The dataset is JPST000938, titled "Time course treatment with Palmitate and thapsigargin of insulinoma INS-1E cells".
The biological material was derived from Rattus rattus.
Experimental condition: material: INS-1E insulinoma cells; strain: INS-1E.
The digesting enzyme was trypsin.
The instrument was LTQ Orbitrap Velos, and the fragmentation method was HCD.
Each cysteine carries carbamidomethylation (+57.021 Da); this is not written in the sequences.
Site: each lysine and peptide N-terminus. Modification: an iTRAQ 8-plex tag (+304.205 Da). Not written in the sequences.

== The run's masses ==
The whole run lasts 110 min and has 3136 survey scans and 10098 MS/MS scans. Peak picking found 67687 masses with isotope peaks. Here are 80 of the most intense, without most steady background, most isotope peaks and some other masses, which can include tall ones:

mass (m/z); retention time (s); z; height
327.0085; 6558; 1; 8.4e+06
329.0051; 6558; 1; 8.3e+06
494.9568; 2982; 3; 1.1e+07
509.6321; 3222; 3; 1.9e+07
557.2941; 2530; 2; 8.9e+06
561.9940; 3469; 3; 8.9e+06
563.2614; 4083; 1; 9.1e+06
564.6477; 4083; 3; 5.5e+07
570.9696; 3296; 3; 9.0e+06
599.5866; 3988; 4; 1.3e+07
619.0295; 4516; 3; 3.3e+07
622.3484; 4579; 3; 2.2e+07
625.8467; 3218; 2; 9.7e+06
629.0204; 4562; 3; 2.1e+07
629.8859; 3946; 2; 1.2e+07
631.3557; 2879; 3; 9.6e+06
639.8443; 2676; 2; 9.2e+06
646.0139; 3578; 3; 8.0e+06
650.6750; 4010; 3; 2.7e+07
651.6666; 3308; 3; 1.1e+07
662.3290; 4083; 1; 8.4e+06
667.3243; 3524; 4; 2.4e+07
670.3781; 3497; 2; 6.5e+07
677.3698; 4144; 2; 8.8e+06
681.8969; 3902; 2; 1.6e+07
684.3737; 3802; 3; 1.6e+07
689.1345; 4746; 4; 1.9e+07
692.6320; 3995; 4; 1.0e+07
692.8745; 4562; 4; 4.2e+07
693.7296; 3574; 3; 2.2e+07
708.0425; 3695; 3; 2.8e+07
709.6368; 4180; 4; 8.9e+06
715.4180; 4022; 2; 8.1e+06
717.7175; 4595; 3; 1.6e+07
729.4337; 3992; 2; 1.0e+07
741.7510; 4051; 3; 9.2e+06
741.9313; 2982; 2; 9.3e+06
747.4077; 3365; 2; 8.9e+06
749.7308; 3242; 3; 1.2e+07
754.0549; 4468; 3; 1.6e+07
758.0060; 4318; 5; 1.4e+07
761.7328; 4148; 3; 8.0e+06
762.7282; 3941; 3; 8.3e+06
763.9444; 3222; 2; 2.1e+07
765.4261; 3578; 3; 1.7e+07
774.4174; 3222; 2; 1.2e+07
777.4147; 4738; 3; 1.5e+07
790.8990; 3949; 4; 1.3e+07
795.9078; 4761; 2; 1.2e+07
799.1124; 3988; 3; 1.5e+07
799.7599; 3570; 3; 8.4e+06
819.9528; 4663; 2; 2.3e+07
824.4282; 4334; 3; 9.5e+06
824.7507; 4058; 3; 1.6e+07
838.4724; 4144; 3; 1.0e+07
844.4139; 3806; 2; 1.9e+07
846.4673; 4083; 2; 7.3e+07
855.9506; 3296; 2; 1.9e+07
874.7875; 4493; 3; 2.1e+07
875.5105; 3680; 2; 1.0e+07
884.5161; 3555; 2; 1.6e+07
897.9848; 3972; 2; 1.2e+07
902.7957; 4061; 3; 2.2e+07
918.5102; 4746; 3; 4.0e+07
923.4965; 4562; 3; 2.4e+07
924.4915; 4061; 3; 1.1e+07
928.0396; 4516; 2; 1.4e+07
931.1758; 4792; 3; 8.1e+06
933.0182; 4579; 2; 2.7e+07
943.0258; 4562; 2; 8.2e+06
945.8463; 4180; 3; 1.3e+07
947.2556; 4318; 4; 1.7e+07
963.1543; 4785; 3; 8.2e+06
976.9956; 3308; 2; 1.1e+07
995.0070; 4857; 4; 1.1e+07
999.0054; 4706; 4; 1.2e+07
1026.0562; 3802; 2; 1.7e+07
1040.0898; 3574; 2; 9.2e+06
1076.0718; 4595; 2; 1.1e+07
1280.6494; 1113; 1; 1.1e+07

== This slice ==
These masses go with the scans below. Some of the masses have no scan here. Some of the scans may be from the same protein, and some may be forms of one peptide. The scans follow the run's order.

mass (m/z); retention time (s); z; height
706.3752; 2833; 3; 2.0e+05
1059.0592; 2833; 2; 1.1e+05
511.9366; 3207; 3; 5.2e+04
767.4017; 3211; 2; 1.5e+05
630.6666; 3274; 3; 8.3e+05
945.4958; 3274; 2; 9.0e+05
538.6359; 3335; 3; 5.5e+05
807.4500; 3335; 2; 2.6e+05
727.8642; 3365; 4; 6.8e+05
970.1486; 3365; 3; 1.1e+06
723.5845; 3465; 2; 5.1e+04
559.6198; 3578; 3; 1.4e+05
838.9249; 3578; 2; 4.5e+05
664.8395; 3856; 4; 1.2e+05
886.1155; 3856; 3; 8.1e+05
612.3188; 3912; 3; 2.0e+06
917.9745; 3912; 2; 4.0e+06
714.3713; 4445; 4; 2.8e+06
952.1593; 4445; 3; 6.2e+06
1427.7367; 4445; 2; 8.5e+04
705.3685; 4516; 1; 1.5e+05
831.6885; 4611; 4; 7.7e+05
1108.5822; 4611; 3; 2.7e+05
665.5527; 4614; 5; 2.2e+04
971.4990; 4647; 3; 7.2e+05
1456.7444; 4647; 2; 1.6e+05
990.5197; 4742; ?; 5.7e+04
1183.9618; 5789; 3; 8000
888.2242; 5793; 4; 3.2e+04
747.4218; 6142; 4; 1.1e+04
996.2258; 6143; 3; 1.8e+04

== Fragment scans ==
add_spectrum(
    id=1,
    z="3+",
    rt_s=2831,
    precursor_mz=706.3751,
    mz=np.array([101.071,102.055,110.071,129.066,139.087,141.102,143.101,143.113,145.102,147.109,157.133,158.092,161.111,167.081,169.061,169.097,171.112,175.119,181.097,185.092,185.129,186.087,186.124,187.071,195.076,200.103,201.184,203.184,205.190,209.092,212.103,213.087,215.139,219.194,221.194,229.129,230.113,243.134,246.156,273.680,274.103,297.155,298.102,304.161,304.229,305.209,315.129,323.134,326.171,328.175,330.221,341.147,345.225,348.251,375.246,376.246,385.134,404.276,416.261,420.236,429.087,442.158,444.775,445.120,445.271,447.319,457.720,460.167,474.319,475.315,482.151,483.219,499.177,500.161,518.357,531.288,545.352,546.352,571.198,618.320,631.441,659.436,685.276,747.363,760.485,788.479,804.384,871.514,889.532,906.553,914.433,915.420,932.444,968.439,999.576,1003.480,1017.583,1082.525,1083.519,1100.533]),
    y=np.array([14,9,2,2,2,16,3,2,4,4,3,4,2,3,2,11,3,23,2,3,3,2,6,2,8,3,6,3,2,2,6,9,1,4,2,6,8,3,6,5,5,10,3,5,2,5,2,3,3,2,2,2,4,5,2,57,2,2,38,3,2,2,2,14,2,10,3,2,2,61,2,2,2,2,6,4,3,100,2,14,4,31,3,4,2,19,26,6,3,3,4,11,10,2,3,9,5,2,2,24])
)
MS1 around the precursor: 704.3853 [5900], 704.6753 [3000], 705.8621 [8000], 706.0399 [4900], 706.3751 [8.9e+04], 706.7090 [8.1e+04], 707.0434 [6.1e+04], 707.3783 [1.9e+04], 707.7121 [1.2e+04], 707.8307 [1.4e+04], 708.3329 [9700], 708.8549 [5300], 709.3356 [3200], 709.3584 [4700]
Fragment assignments: 101.071 = immonium Q; 102.055 = immonium E; 141.102 = internal PA-28; 157.133 = internal AI-28; 158.092 = y1-17; 169.061 = internal GE-18; 169.097 = internal PA; 171.112 = internal VA; 175.119 = y1; 185.129 = internal AI; 186.087 = internal QG; 187.071 = internal GE; 200.103 = internal AQ; 212.103 = internal TQ-18; 215.139 = internal IE-28; 229.129 = y2-17; 230.113 = internal TQ; 243.134 = internal IE; 246.156 = y2; 274.103 = internal GES; 297.155 = internal QPA; 305.209 = whole tag; 315.129 = internal QGE; 345.225 = y3; 348.251 = a1; 376.246 = b1; 416.261 = y4; 447.319 = a2; 457.720 = y9-18(2+); 475.315 = b2; 483.219 = internal PAQGE; 518.357 = a3; 531.288 = y5; 546.352 = b3; 618.320 = y6; 631.441 = a4; 659.436 = b4; 747.363 = y7; 760.485 = a5; 788.479 = b5; 804.384 = y8; 871.514 = b6-18; 889.532 = b6; 914.433 = y9-18; 915.420 = y9-17; 932.444 = y9; 999.576 = b7-18; 1003.480 = y10; 1017.583 = b7; 1082.525 = y11-18; 1083.519 = y11-18 13C; 1100.533 = y11
Top candidate: AVAIETQPAQGESDAVAR - confident
From: Microtubule-associated protein 6 (Map6, Q63560, Rattus norvegicus)

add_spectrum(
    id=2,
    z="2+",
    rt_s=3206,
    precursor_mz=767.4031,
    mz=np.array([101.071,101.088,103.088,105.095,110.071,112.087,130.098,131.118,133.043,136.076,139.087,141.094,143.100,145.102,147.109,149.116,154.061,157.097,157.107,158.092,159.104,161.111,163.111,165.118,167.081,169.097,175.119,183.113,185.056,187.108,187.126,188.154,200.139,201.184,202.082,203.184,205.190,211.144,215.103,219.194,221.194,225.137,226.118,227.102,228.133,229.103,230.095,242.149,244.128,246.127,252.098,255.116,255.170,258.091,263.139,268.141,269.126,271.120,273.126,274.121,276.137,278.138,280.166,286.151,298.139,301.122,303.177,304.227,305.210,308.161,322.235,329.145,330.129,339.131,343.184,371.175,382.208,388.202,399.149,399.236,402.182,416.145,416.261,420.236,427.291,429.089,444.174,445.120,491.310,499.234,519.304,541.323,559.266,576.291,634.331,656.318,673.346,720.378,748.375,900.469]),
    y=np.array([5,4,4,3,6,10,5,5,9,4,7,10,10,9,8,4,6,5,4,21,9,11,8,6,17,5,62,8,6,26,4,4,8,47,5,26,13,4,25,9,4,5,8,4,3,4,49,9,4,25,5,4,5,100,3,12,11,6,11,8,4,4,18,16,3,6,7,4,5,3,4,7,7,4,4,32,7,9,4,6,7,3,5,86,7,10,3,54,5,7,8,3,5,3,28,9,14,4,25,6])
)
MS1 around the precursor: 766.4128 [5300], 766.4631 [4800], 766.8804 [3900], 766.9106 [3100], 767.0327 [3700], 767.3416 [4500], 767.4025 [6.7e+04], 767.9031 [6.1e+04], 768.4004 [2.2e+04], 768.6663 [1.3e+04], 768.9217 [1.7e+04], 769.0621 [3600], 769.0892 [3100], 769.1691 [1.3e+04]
Fragment assignments: 101.071 = immonium Q; 112.087 = immonium R-17; 133.043 = immonium C(cam); 157.107 = y1-18; 158.092 = y1-17; 175.119 = y1; 286.151 = y2-17; 303.177 = y2; 305.210 = whole tag; 329.145 = internal VDN; 371.175 = internal LPC; 399.236 = y3-17; 402.182 = internal CLQ; 416.261 = y3; 420.236 = b1; 491.310 = a2; 499.234 = internal PCLQ; 519.304 = b2; 559.266 = y4-17; 576.291 = y4; 634.331 = b3; 656.318 = y5-17; 673.346 = y5; 720.378 = a4; 748.375 = b4; 900.469 = y7
Top candidate: DVDNLPCLQR - confident
From: Leucine-rich repeat-containing protein 49 (Lrrc49, F7FG58, Rattus norvegicus)

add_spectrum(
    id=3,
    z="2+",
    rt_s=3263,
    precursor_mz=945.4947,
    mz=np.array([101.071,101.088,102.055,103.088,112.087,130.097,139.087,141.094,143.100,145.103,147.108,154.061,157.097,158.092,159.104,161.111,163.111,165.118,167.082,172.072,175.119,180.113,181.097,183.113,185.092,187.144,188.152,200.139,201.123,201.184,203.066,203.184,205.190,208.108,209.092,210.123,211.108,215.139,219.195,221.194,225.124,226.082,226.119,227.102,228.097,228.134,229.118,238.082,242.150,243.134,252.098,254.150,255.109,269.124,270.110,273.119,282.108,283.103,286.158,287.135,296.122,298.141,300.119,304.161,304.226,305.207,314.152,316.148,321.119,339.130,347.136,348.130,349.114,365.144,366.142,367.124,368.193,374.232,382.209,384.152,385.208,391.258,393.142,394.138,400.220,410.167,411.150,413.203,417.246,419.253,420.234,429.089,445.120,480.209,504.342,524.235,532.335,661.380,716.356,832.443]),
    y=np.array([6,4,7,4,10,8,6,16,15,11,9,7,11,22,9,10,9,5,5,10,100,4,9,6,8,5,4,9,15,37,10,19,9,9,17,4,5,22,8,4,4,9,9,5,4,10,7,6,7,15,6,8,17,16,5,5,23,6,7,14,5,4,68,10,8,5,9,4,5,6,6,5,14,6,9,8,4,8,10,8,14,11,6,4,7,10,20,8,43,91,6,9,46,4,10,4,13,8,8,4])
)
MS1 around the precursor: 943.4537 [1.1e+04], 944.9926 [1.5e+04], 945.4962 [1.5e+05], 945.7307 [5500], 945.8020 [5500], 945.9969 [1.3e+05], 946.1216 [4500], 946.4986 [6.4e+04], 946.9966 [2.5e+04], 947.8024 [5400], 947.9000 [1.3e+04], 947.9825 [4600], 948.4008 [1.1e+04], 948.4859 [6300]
Fragment assignments: 101.071 = immonium Q; 102.055 = immonium E; 112.087 = immonium R-17; 158.092 = y1-17; 175.119 = y1; 255.109 = internal NGT-18; 273.119 = internal NGT; 282.108 = internal PSD-18; 287.135 = y2-17; 298.141 = internal SDL-18; 300.119 = internal PSD; 304.161 = y2; 305.207 = whole tag; 316.148 = internal SDL; 391.258 = a1; 400.220 = y3-17; 413.203 = internal PSDL; 417.246 = y3; 419.253 = b1; 504.342 = a2; 532.335 = b2; 661.380 = b3; 716.356 = y6; 832.443 = b5
Top candidate: NLENGTLQPSDLER - confident
From: Serine/threonine-protein kinase 24 (Stk24, B0LT89, Rattus norvegicus)

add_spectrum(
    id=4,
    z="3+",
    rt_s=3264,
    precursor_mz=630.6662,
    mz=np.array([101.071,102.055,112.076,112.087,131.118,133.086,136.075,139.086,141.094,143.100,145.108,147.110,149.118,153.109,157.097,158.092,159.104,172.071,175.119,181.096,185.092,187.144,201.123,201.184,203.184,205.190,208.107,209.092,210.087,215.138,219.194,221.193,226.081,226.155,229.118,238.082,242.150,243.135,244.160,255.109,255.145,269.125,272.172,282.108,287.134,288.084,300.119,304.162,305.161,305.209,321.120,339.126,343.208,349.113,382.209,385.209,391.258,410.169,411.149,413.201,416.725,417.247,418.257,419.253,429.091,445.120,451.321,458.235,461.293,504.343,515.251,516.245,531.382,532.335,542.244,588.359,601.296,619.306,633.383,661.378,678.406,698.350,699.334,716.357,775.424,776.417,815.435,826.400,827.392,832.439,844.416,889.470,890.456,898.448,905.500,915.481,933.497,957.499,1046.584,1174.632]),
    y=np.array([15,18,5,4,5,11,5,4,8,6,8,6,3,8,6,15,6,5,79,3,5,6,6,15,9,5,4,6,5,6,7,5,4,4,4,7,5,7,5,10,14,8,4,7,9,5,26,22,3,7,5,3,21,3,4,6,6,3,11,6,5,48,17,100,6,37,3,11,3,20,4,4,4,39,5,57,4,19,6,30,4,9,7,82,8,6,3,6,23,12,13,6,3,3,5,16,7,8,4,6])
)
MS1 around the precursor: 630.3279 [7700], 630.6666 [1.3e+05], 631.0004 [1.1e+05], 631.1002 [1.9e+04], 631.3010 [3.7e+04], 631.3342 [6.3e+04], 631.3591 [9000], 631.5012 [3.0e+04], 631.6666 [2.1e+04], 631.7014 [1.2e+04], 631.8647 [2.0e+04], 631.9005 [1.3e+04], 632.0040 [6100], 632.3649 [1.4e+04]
The same neutral mass as scan 3, at another charge and at about the same time. Shared peaks include that scan's b1, b2, b3, b5, y1, y2, y3 and y6.
Fragment assignments: 101.071 = immonium Q; 102.055 = immonium E; 112.087 = immonium R-17; 157.097 = internal PS-28; 158.092 = y1-17; 172.071 = internal NG; 175.119 = y1; 185.092 = internal PS; 187.144 = internal TL-28; 201.123 = internal DL-28; 215.138 = internal TL; 229.118 = internal DL; 242.150 = internal LQ; 243.135 = internal LE; 282.108 = internal PSD-18; 287.134 = y2-17; 300.119 = internal PSD; 304.162 = y2; 305.161 = y2 13C; 305.209 = whole tag; 391.258 = a1; 413.201 = internal PSDL; 417.247 = y3; 418.257 = y3 13C; 419.253 = b1; 504.343 = a2; 515.251 = y4-17; 532.335 = b2; 542.244 = internal PSDLE; 601.296 = y5-18; 619.306 = y5; 633.383 = a3; 661.378 = b3; 698.350 = y6-18; 699.334 = y6-17; 716.357 = y6; 775.424 = b4; 776.417 = b4 13C; 826.400 = y7-18; 827.392 = y7-17; 832.439 = b5; 844.416 = y7; 905.500 = a6; 915.481 = b6-18; 933.497 = b6; 957.499 = y8; 1046.584 = b7; 1174.632 = b8
Top candidate: NLENGTLQPSDLER - confident
From: Serine/threonine-protein kinase 24 (Stk24, B0LT89, Rattus norvegicus)

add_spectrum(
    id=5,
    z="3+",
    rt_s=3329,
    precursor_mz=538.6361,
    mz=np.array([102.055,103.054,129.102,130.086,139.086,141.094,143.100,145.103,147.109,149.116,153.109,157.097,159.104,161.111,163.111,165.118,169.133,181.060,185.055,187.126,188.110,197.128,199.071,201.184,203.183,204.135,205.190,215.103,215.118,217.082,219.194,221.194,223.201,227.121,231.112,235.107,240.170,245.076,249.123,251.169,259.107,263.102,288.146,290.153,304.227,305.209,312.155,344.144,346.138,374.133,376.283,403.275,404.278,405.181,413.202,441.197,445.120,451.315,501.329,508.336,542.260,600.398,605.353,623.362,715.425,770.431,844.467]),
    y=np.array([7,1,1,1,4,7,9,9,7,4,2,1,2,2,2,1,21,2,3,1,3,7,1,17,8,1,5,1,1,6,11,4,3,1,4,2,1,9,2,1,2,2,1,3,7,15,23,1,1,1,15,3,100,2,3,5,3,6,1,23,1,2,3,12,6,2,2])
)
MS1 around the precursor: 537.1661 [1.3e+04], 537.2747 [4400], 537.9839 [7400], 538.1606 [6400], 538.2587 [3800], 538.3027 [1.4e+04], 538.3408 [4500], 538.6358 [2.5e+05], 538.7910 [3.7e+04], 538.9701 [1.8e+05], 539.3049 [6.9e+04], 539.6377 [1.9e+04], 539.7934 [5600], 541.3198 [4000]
Fragment assignments: 102.055 = immonium E; 169.133 = internal PV-28; 197.128 = internal PV; 215.103 = internal VD; 217.082 = internal DE-28; 235.107 = internal FD-28; 245.076 = internal DE; 263.102 = internal FD; 305.209 = whole tag; 312.155 = internal PVD; 344.144 = internal VDE; 376.283 = a1; 404.278 = b1; 441.197 = internal PVDE; 451.315 = y1; 501.329 = b2; 508.336 = y2; 600.398 = b3; 605.353 = y3-18; 623.362 = y3; 715.425 = b4; 770.431 = y4; 844.467 = b5
Top candidate: VPVDEFDGK - confident
From: ATP-dependent RNA helicase DDX1 (Ddx1, Q641Y8, Rattus norvegicus)

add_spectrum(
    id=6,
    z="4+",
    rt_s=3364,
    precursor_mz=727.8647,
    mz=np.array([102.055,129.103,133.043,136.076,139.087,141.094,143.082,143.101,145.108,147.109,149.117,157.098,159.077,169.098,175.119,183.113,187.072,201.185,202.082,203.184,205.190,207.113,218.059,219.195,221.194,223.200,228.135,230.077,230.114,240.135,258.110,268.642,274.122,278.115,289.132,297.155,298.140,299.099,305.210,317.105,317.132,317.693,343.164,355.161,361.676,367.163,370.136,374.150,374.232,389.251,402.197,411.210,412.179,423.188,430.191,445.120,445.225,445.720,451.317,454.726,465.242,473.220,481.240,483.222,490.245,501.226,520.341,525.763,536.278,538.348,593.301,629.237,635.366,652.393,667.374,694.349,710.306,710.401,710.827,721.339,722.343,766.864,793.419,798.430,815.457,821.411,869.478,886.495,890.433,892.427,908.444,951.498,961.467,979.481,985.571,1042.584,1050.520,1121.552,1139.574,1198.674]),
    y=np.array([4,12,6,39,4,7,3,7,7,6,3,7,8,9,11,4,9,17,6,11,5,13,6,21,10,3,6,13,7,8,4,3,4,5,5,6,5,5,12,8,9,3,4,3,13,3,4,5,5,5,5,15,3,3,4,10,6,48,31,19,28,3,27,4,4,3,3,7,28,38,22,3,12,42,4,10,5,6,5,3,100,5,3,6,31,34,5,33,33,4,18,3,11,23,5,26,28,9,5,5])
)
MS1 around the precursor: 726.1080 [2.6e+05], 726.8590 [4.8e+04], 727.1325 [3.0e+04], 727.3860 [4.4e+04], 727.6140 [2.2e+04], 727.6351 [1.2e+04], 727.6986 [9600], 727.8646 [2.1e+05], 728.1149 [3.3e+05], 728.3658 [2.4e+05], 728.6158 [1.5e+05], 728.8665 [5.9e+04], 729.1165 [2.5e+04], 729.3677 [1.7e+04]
Fragment assignments: 102.055 = immonium E; 129.103 = internal GV-28; 133.043 = immonium C(cam); 136.076 = immonium Y; 143.082 = internal AA; 157.098 = internal GV; 159.077 = internal SA; 187.072 = internal GE; 202.082 = internal NS; 218.059 = internal CG; 228.135 = internal NI; 230.077 = internal N[Deamidated]N; 230.114 = internal SAA; 258.110 = internal AGE; 274.122 = internal IC; 278.115 = internal YN; 299.099 = internal SN[Deamidated]N-18; 305.210 = whole tag; 317.105 = internal SN[Deamidated]N; 317.132 = internal CGV; 317.693 = y3-18(2+); 343.164 = internal N[Deamidated]NI; 374.150 = internal CGVG; 430.191 = internal SN[Deamidated]NI; 451.317 = y1; 465.242 = b1; 520.341 = y2-18; 536.278 = b2; 538.348 = y2; 593.301 = b3; 635.366 = y3-17; 652.393 = y3; 694.349 = a4; 722.343 = b4; 793.419 = y12(2+); 798.430 = y4-17; 815.457 = y4; 821.411 = b5; 886.495 = y5; 890.433 = b6-18; 908.444 = b6; 951.498 = a7; 961.467 = b7-18; 979.481 = b7; 1042.584 = y7; 1050.520 = b8; 1121.552 = b9; 1198.674 = y9
Top candidate: CAGEVSAAASN[Deamidated]NICGVGVAYNSK - tentative or CAGEVSAAASNN[Deamidated]ICGVGVAYNSK - tentative
From: Neuroendocrine convertase 2 (Pcsk2, P28841, Rattus norvegicus)

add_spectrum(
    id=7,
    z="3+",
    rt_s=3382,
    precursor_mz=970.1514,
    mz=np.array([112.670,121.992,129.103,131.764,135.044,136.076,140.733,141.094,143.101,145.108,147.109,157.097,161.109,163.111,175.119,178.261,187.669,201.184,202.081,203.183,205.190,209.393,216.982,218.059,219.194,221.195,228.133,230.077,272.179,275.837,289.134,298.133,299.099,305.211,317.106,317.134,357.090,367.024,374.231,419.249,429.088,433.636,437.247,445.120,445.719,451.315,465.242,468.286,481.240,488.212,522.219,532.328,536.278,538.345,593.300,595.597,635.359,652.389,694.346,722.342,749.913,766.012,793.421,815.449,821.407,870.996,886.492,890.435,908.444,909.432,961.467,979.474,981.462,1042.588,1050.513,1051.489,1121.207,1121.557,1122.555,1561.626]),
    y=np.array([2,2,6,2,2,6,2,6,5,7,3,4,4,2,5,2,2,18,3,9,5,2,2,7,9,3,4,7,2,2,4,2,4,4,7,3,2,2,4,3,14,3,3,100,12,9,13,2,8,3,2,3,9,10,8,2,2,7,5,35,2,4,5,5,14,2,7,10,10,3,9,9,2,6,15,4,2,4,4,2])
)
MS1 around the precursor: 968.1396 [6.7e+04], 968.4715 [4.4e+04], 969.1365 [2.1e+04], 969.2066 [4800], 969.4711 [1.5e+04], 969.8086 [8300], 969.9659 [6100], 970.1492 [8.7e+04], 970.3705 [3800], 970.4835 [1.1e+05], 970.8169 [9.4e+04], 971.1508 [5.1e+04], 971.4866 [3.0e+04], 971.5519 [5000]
Fragment assignments: 136.076 = immonium Y; 228.133 = internal GVA; 299.099 = internal SN[Deamidated]N-18; 305.211 = whole tag; 317.106 = internal SN[Deamidated]N; 437.247 = a1; 451.315 = y1; 465.242 = b1; 536.278 = b2; 538.345 = y2; 593.300 = b3; 635.359 = y3-17; 652.389 = y3; 694.346 = a4; 722.342 = b4; 793.421 = y12(2+); 815.449 = y4; 821.407 = b5; 886.492 = y5; 890.435 = b6-18; 908.444 = b6; 961.467 = b7-18; 979.474 = b7; 1042.588 = y7; 1050.513 = b8; 1121.557 = b9; 1122.555 = b9 13C
Top candidate: CAGEVSAAASN[Deamidated]NICGVGVAYNSK - tentative or CAGEVSAAASNN[Deamidated]ICGVGVAYNSK - doubtful or CAGEVSAAASNNICGVGVAYNSK at M+1 - doubtful
From: Neuroendocrine convertase 2 (Pcsk2, P28841, Rattus norvegicus)

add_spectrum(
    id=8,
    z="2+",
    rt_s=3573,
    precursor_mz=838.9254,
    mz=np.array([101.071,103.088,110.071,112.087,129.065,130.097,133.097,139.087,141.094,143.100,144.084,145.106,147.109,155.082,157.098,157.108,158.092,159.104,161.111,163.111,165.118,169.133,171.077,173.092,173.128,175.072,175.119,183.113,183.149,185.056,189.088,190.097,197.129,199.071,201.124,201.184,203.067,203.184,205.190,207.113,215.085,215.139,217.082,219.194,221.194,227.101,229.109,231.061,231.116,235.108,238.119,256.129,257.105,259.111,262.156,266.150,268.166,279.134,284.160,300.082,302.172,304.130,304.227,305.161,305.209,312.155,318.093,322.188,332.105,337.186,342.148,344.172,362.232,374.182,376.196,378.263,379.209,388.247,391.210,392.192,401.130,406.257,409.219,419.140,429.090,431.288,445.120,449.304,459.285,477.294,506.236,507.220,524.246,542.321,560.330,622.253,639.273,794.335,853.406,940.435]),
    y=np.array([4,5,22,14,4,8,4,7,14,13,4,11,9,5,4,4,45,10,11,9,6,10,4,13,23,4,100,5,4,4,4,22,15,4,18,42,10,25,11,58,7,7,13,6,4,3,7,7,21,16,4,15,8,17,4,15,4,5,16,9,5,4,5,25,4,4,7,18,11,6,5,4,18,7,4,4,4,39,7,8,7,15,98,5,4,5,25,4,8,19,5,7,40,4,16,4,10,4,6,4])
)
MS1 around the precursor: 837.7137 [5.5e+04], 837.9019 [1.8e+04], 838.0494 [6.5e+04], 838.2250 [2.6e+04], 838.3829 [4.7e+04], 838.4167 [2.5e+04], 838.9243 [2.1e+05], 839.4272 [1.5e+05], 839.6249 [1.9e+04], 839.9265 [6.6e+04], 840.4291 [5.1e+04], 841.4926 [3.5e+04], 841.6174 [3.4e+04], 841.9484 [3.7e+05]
Fragment assignments: 112.087 = immonium R-17; 157.108 = y1-18; 158.092 = y1-17; 175.119 = y1; 284.160 = internal SLT-18; 300.082 = internal DDS-18; 302.172 = internal SLT; 305.161 = y2-17; 305.209 = whole tag; 318.093 = internal DDS; 322.188 = y2; 332.105 = internal TDD; 378.263 = a1; 391.210 = y3-18; 392.192 = y3-17; 406.257 = b1; 409.219 = y3; 419.140 = internal TDDS; 449.304 = a2; 459.285 = b2-18; 477.294 = b2; 506.236 = y4-18; 507.220 = y4-17; 524.246 = y4; 560.330 = b3-64; 622.253 = y5-17; 639.273 = y5; 853.406 = y7; 940.435 = y8
Top candidate: TAM[Oxidation]LSLTDDSFR - confident
From: Protein phosphatase 4, regulatory subunit 4 (Ppp4r4, A0A8I6ADF5, Rattus norvegicus)

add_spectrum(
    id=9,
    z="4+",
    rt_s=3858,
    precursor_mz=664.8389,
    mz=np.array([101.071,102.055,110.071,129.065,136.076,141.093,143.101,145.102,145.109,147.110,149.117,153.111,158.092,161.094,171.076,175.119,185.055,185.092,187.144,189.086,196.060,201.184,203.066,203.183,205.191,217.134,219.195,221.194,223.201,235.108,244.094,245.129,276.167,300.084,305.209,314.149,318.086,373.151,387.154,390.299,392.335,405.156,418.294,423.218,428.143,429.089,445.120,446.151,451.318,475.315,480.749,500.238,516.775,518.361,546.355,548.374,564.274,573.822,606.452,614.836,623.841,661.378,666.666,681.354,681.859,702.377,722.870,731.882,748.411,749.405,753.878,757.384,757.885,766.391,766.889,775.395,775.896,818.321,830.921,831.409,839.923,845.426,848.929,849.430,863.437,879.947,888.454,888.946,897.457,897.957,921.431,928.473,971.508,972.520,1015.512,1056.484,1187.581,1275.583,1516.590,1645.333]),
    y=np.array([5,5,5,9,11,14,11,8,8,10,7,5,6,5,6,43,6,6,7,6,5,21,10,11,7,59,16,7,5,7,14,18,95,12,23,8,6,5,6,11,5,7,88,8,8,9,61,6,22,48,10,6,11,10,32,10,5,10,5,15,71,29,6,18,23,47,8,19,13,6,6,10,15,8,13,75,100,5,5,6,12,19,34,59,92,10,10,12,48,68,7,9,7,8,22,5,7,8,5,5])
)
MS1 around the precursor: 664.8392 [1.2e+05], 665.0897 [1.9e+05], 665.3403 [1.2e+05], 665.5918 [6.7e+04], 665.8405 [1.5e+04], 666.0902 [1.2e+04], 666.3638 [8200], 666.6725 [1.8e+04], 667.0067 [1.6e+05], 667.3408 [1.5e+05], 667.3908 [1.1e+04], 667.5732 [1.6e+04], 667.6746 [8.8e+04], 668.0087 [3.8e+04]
Fragment assignments: 101.071 = internal GA-28; 102.055 = immonium E; 129.065 = internal GA; 158.092 = y1-17; 161.094 = internal ST-28; 171.076 = internal ST-18; 175.119 = y1; 185.055 = internal DS-18; 189.086 = internal ST; 203.066 = internal DS; 217.134 = internal PF-28; 235.108 = internal FS; 244.094 = internal GAD; 245.129 = internal PF; 276.167 = y2; 305.209 = whole tag; 390.299 = a1; 405.156 = internal STDT; 418.294 = b1; 475.315 = b2; 516.775 = y9(2+); 518.361 = a3; 546.355 = b3; 614.836 = y11-18(2+); 623.841 = y11(2+); 661.378 = b4; 681.354 = y12(2+); 681.859 = y12(2+) 13C; 702.377 = y6; 722.870 = y13-18(2+); 731.882 = y13(2+); 748.411 = b5; 749.405 = b5 13C; 766.391 = y14-18(2+); 766.889 = y14-17(2+); 775.395 = y14(2+); 775.896 = y14(2+) 13C; 839.923 = y15-18(2+); 845.426 = b6-18; 848.929 = y15(2+); 849.430 = y15(2+) 13C; 863.437 = b6; 888.454 = y16-18(2+); 888.946 = y16-17(2+); 897.457 = y16(2+); 897.957 = y16(2+) 13C; 1015.512 = y9-17
Top candidate: LGADSDPFSTDTLSSRPLSETR - confident
From: Ankyrin repeat and IBR domain-containing protein 1 (Ankib1, D4A731, Rattus norvegicus)

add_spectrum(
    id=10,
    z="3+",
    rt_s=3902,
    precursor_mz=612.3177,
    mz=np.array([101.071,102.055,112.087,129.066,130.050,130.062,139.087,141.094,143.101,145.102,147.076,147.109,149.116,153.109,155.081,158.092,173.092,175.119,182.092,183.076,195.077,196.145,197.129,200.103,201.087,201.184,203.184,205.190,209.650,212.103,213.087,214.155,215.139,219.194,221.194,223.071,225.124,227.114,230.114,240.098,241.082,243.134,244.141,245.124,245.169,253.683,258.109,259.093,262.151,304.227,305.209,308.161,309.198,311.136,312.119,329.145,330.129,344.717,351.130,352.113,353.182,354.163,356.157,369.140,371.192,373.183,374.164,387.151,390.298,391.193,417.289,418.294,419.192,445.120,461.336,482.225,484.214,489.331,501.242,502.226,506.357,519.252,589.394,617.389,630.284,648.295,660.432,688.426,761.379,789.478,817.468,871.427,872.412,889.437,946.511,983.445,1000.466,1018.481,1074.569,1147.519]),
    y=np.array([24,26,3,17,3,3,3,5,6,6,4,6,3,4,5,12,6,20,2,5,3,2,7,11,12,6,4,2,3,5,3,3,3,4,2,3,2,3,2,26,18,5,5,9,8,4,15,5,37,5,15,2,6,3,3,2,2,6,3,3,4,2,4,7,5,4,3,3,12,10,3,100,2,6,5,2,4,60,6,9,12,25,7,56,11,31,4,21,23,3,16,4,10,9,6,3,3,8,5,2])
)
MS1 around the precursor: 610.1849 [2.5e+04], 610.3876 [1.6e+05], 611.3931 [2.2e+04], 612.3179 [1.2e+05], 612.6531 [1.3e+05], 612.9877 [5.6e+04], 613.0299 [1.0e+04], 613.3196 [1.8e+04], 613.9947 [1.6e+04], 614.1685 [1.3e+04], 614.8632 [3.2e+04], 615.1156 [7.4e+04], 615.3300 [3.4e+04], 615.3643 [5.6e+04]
Fragment assignments: 101.071 = immonium Q; 102.055 = immonium E; 112.087 = immonium R-17; 158.092 = y1-17; 173.092 = internal AE-28; 175.119 = y1; 183.076 = internal AE-18; 200.103 = internal AQ; 201.087 = internal AE; 215.139 = internal LE-28; 225.124 = internal LE-18; 230.114 = internal EQ-28; 240.098 = internal EQ-18; 241.082 = internal EE-18; 243.134 = internal LE; 244.141 = y2-18; 245.124 = y2-17; 258.109 = internal EQ; 259.093 = internal EE; 262.151 = y2; 305.209 = whole tag; 311.136 = internal QAE-18; 312.119 = internal AEE-18; 329.145 = internal QAE; 330.129 = internal AEE; 353.182 = internal EQL-18; 369.140 = internal EEQ-18; 371.192 = internal EQL; 373.183 = y3-18; 374.164 = y3-17; 387.151 = internal EEQ; 390.298 = a1; 391.193 = y3; 418.294 = b1; 461.336 = a2; 489.331 = b2; 501.242 = y4-18; 502.226 = y4-17; 519.252 = y4; 589.394 = a3; 617.389 = b3; 630.284 = y5-18; 648.295 = y5; 660.432 = a4; 688.426 = b4; 761.379 = y6; 789.478 = a5; 817.468 = b5; 871.427 = y7-18; 872.412 = y7-17; 889.437 = y7; 946.511 = b6; 1000.466 = y8-18; 1018.481 = y8; 1074.569 = b7; 1147.519 = y9
Top candidate: LAQAEEQLEQESR - confident
From: Myosin heavy chain 14 (Myh14, A0A8I6A9A3, Rattus norvegicus)

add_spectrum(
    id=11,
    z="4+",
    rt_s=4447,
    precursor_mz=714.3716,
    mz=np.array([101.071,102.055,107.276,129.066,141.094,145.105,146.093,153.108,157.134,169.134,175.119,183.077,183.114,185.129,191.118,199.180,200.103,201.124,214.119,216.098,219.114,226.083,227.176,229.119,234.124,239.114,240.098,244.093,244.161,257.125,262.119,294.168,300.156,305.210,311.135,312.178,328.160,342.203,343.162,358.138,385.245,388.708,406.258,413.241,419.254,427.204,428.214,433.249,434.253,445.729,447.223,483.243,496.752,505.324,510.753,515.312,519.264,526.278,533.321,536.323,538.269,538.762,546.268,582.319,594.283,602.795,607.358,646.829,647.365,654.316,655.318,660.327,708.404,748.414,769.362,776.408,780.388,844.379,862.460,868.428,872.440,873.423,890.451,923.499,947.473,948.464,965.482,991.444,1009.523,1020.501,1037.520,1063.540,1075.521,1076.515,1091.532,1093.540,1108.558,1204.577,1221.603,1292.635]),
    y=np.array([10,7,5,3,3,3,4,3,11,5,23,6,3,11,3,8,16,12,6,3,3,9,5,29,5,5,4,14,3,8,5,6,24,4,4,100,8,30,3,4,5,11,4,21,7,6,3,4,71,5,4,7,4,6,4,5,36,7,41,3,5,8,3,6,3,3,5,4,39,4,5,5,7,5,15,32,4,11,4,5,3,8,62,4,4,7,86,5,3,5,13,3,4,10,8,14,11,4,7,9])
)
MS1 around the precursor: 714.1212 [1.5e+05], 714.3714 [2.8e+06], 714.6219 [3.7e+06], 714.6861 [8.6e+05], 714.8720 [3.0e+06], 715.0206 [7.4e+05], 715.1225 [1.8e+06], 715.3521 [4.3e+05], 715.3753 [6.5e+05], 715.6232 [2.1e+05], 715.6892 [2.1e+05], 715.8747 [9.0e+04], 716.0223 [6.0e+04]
Fragment assignments: 101.071 = immonium Q; 102.055 = immonium E; 157.134 = internal AI-28; 175.119 = y1; 185.129 = internal AI; 199.180 = internal LI-28; 200.103 = internal AQ; 201.124 = internal ID-28; 214.119 = internal VN; 216.098 = internal NE-28; 219.114 = y5(3+); 226.083 = internal NE-18; 227.176 = internal LI; 229.119 = internal ID; 234.124 = internal NF-28; 244.093 = internal NE; 257.125 = y6(3+); 262.119 = internal NF; 294.168 = y2-18; 300.156 = internal AID; 305.210 = whole tag; 312.178 = y2; 328.160 = y5(2+); 342.203 = internal IDL; 343.162 = internal VNE; 358.138 = internal NEN; 406.258 = a1; 413.241 = internal AIDL; 427.204 = y3; 428.214 = y3 13C; 434.253 = b1; 447.223 = internal FAID; 483.243 = y8(2+); 505.324 = a2; 515.312 = b2-18; 526.278 = y4; 533.321 = b2; 538.269 = y9-18(2+); 538.762 = y9-17(2+); 602.795 = y10-17(2+); 646.829 = y11(2+); 647.365 = b3; 654.316 = internal PVNEVD; 655.318 = y5; 748.414 = a4; 769.362 = y6; 776.408 = b4; 862.460 = a5; 868.428 = y7; 872.440 = b5-18; 873.423 = b5-17; 890.451 = b5; 947.473 = y8-18; 948.464 = y8-17; 965.482 = y8; 1009.523 = a6; 1020.501 = b6-17; 1037.520 = b6; 1075.521 = y9-18; 1076.515 = y9-17; 1091.532 = b7-17; 1093.540 = y9; 1108.558 = b7; 1292.635 = y11
Top candidate: EVNENFAIDLIAQQPVNEVDHR - confident
From: NADH dehydrogenase [ubiquinone] iron-sulfur protein 6, mitochondrial (Ndufs6, M0RAX2, Rattus norvegicus)
Apparently also in the isolation window: NYM[Oxidation]DFLDSQTATFIR (3+, m/z 714.69): 536.323 = y4; 582.319 = b2; 607.358 = y5; 708.404 = y6; 844.379 = b4; 923.499 = y8; 991.444 = b5

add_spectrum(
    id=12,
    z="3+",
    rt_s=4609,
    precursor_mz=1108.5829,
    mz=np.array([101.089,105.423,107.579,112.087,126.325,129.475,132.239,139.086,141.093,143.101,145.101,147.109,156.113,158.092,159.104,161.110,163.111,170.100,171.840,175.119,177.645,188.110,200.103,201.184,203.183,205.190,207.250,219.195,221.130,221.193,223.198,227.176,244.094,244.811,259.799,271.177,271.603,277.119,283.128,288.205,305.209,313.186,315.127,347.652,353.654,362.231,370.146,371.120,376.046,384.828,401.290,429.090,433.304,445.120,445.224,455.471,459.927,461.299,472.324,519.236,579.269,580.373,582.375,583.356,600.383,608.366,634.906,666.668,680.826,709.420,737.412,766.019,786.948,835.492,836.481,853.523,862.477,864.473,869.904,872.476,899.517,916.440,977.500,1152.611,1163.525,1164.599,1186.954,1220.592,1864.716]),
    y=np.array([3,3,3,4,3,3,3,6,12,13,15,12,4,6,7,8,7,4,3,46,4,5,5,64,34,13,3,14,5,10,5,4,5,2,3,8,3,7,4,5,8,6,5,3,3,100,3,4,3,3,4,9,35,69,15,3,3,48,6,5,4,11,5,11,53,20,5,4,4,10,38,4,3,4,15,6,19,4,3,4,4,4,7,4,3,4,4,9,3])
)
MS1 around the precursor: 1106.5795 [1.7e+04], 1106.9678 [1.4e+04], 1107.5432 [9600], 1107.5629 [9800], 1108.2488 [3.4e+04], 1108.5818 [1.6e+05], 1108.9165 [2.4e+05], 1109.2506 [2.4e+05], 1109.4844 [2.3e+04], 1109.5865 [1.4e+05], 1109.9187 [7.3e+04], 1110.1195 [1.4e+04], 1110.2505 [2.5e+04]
Fragment assignments: 112.087 = immonium R-17; 158.092 = y1-17; 175.119 = y1; 200.103 = internal QA; 227.176 = internal LL; 244.094 = internal DQ; 271.177 = y2-17; 277.119 = internal FE; 288.205 = y2; 305.209 = whole tag; 313.186 = internal QAL; 315.127 = internal DQA; 362.231 = b1; 401.290 = y3; 433.304 = a2; 461.299 = b2; 472.324 = y4; 580.373 = a3; 583.356 = y5-17; 600.383 = y5; 608.366 = b3; 634.906 = b6(2+); 709.420 = a4; 737.412 = b4; 836.481 = b5; 862.477 = y7; 977.500 = y8; 1220.592 = y11
Top candidate: GVFEVKSTNGDTFLGGEDFDQALLR - confident
From: Stress-70 protein, mitochondrial (Hspa9, P48721, Rattus norvegicus)

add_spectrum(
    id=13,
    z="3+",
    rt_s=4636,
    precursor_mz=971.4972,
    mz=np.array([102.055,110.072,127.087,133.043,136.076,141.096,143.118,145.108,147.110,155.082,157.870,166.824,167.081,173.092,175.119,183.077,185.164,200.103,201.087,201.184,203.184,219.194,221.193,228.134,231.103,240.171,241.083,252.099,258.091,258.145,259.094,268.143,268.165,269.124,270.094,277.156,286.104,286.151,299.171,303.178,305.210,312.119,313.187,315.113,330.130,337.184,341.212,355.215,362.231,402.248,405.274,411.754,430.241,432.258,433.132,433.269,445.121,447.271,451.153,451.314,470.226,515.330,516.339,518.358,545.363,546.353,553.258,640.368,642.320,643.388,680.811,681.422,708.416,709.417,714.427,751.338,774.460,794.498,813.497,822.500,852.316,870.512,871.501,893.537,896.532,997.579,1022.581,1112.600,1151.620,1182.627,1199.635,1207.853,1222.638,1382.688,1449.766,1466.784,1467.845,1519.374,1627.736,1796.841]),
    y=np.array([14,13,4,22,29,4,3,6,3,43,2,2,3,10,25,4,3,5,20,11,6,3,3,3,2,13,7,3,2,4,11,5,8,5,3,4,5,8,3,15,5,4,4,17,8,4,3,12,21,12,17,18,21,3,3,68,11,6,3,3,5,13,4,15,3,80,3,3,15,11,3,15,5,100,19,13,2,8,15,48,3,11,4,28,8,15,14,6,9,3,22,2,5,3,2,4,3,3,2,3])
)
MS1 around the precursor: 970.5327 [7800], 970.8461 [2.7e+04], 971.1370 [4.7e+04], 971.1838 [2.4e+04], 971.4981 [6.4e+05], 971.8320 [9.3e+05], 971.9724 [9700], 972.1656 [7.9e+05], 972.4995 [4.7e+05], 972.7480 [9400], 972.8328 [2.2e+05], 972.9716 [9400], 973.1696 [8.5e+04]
Fragment assignments: 102.055 = immonium E; 127.087 = internal PG-28; 133.043 = immonium C(cam); 136.076 = immonium Y; 155.082 = internal PG; 173.092 = internal AE-28; 175.119 = y1; 183.077 = internal AE-18; 200.103 = internal AQ; 201.087 = internal AE; 228.134 = internal VQ; 241.083 = internal EE-18; 258.091 = internal CP; 258.145 = internal GIS; 259.094 = internal EE; 268.165 = internal PGI; 277.156 = internal IY; 286.151 = y2-17; 299.171 = internal VAQ; 303.178 = y2; 305.210 = whole tag; 312.119 = internal AEE-18; 313.187 = internal AQL; 315.113 = internal CPG; 330.130 = internal AEE; 341.212 = internal QLV; 362.231 = b1; 402.248 = y3; 405.274 = a2; 433.269 = b2; 451.153 = internal SDTM[Oxidation]; 470.226 = internal PGISD; 515.330 = y4; 516.339 = y4 13C; 518.358 = a3; 546.353 = b3; 643.388 = y5; 681.422 = a4; 709.417 = b4; 714.427 = y6; 794.498 = a5; 813.497 = y7; 822.500 = b5; 893.537 = b6; 896.532 = y8-64; 997.579 = y9-64; 1022.581 = b7; 1112.600 = y10-64; 1151.620 = b8; 1199.635 = y11-64; 1382.688 = b10; 1466.784 = y14-64
Top candidate: GAIYLAEEACPGISDTM[Oxidation]VAQLVQR - confident
From: Serine/threonine-protein kinase 24 (Stk24, B0LT89, Rattus norvegicus)

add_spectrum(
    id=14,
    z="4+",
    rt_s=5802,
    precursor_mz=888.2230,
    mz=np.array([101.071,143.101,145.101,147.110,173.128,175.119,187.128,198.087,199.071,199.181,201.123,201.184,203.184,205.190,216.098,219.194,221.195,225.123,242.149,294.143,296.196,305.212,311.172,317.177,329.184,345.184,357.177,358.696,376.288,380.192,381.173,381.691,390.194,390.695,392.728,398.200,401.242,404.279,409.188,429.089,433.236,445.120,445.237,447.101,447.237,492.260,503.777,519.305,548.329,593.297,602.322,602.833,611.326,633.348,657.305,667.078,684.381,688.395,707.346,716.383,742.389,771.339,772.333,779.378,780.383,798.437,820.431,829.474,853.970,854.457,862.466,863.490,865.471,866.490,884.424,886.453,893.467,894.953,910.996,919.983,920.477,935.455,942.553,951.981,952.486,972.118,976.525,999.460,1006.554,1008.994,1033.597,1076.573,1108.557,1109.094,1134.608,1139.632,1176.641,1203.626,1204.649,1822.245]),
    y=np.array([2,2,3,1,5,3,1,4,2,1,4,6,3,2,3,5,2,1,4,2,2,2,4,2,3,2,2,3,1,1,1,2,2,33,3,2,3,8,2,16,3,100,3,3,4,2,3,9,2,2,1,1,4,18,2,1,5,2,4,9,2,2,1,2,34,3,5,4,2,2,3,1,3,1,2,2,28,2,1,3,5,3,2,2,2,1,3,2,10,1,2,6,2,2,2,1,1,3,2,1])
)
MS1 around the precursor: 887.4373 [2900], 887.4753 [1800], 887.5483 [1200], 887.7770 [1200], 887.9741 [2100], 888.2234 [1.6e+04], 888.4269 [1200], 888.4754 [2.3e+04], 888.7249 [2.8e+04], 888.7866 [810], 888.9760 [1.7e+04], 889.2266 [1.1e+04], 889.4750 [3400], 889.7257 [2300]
Fragment assignments: 101.071 = immonium Q; 175.119 = y1; 305.212 = whole tag; 311.172 = internal IQS-18; 329.184 = internal IQS; 345.184 = y3-64; 357.177 = internal LDQ; 376.288 = a1; 401.242 = internal SISL; 404.279 = b1; 409.188 = y3; 492.260 = y4-64; 519.305 = b2; 593.297 = y5-64; 633.348 = b3; 657.305 = y5; 684.381 = y9-64(2+); 707.346 = y6-64; 716.383 = y9(2+); 771.339 = y6; 772.333 = y6 13C; 780.383 = b4; 820.431 = y7-64; 829.474 = b5-64; 865.471 = a5; 884.424 = y7; 886.453 = y20(3+); 893.467 = b5; 919.983 = y13-64(2+); 920.477 = y13-64(2+) 13C; 935.455 = y8-64; 942.553 = b6-64; 951.981 = y13(2+); 952.486 = y13(2+) 13C; 999.460 = y8; 1006.554 = b6; 1076.573 = y16-64(2+); 1108.557 = y16(2+); 1134.608 = b7; 1203.626 = b8-18; 1204.649 = b8-18 13C
Top candidate: VDNM[Oxidation]IIQSISLLDQLDKDINTFSM[Oxidation]R - confident
From: Nucleolar protein 56 (Nop56, F7FCF9, Rattus norvegicus)

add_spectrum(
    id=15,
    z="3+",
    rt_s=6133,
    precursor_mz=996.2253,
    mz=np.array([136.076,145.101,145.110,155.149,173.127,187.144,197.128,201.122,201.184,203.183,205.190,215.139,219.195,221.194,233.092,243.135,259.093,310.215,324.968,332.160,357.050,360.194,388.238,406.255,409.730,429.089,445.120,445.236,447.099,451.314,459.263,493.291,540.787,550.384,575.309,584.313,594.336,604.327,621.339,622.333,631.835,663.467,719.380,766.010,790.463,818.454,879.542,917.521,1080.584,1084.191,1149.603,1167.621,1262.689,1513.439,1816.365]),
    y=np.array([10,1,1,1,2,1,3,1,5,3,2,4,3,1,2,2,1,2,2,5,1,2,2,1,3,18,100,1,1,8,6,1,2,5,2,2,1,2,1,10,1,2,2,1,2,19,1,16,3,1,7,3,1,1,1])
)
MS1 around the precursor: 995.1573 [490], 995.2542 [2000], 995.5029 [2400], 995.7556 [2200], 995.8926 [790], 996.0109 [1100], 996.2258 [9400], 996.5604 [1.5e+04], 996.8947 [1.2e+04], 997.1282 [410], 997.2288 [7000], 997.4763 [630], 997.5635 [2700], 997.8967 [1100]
Fragment assignments: 136.076 = immonium Y; 406.255 = b1; 451.314 = y1; 459.263 = internal PVVY; 493.291 = b2; 550.384 = y2; 594.336 = a3; 604.327 = b3-18; 622.333 = b3; 663.467 = y3; 719.380 = b4; 790.463 = a5; 818.454 = b5; 879.542 = y5; 917.521 = b6; 1080.584 = b7; 1149.603 = b8-18; 1167.621 = b8; 1262.689 = b9-18
Top candidate: TSEPVVYSLITLLEEESEIVK - confident
From: RNA helicase (Dhx57, A0A0G2JZH9, Rattus norvegicus)

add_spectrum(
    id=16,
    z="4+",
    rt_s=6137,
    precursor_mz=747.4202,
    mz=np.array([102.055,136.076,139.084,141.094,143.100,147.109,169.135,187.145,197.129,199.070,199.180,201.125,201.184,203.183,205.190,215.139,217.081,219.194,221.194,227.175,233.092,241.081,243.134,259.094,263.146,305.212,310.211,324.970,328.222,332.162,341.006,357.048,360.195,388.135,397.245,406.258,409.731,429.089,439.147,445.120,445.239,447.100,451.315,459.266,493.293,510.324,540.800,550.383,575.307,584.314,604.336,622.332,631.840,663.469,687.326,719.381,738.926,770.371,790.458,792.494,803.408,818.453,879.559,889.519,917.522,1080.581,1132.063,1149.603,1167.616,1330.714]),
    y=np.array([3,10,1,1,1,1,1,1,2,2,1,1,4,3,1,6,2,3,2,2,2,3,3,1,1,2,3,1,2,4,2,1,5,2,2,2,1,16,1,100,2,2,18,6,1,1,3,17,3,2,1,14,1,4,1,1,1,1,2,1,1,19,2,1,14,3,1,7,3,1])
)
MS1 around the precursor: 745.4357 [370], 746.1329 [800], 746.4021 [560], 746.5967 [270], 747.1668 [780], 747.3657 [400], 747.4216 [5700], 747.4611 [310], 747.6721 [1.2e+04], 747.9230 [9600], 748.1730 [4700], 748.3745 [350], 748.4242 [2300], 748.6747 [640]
The same neutral mass as scan 15, in a different charge state and at about the same time. The peaks in common include scan 15's b4, b5, b6, b7, b8, y1, y2 and y3.
Fragment assignments: 102.055 = immonium E; 136.076 = immonium Y; 305.212 = whole tag; 310.211 = internal LIT-18; 328.222 = internal LIT; 388.135 = internal EEE; 406.258 = b1; 451.315 = y1; 493.293 = b2; 550.383 = y2; 622.332 = b3; 663.469 = y3; 719.381 = b4; 790.458 = a5; 818.453 = b5; 889.519 = a6; 917.522 = b6; 1080.581 = b7; 1149.603 = b8-18; 1167.616 = b8
Top candidate: TSEPVVYSLITLLEEESEIVK - confident
From: RNA helicase (Dhx57, A0A0G2JZH9, Rattus norvegicus)

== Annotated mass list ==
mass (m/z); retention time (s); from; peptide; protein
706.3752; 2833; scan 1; AVAIETQPAQGESDAVAR; Map6
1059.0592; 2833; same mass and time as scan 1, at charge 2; AVAIETQPAQGESDAVAR; Map6
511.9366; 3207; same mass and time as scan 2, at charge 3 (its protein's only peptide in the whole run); DVDNLPCLQR; Lrrc49 (rests on one peptide)
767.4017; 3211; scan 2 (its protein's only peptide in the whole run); DVDNLPCLQR; Lrrc49 (rests on one peptide)
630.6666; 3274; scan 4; NLENGTLQPSDLER; Stk24
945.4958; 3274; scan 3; NLENGTLQPSDLER; Stk24
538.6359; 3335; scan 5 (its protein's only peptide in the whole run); VPVDEFDGK; Ddx1 (rests on one peptide)
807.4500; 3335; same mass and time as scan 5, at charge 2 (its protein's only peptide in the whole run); VPVDEFDGK; Ddx1 (rests on one peptide)
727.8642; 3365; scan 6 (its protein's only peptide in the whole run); CAGEVSAAASN[Deamidated]NICGVGVAYNSK (uncertain); Pcsk2 (rests on one peptide)
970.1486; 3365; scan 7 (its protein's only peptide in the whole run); CAGEVSAAASN[Deamidated]NICGVGVAYNSK (uncertain); Pcsk2 (rests on one peptide)
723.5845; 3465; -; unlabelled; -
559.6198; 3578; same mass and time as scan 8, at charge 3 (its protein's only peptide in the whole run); TAM[Oxidation]LSLTDDSFR; Ppp4r4 (rests on one peptide)
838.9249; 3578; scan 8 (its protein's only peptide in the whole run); TAM[Oxidation]LSLTDDSFR; Ppp4r4 (rests on one peptide)
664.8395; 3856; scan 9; LGADSDPFSTDTLSSRPLSETR; Ankib1
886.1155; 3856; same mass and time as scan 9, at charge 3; LGADSDPFSTDTLSSRPLSETR; Ankib1
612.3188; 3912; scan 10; LAQAEEQLEQESR; Myh14
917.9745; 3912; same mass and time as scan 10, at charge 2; LAQAEEQLEQESR; Myh14
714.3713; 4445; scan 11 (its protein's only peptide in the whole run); EVNENFAIDLIAQQPVNEVDHR; Ndufs6 (rests on one peptide)
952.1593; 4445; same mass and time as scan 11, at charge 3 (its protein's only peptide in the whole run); EVNENFAIDLIAQQPVNEVDHR; Ndufs6 (rests on one peptide)
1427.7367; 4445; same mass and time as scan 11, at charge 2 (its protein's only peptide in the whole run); EVNENFAIDLIAQQPVNEVDHR; Ndufs6 (rests on one peptide)
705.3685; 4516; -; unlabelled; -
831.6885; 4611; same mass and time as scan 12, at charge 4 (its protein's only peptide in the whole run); GVFEVKSTNGDTFLGGEDFDQALLR; Hspa9 (rests on one peptide)
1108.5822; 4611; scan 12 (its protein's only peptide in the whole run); GVFEVKSTNGDTFLGGEDFDQALLR; Hspa9 (rests on one peptide)
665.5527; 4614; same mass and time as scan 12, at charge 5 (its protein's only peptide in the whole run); GVFEVKSTNGDTFLGGEDFDQALLR; Hspa9 (rests on one peptide)
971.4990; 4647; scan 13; GAIYLAEEACPGISDTM[Oxidation]VAQLVQR; Stk24
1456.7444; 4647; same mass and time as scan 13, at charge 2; GAIYLAEEACPGISDTM[Oxidation]VAQLVQR; Stk24
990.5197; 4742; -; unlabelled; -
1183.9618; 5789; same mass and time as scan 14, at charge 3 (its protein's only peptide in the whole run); VDNM[Oxidation]IIQSISLLDQLDKDINTFSM[Oxidation]R; Nop56 (rests on one peptide)
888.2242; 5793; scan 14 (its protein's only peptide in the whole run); VDNM[Oxidation]IIQSISLLDQLDKDINTFSM[Oxidation]R; Nop56 (rests on one peptide)
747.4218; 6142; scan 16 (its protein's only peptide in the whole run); TSEPVVYSLITLLEEESEIVK; Dhx57 (rests on one peptide)
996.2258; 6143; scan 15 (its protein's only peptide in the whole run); TSEPVVYSLITLLEEESEIVK; Dhx57 (rests on one peptide)

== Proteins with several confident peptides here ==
- Scans 3, 4 and 13: 2 peptides of Serine/threonine-protein kinase 24 (Stk24, B0LT89, Rattus norvegicus). These scans cover residues 336-349 and 394-417 of its 431 residues.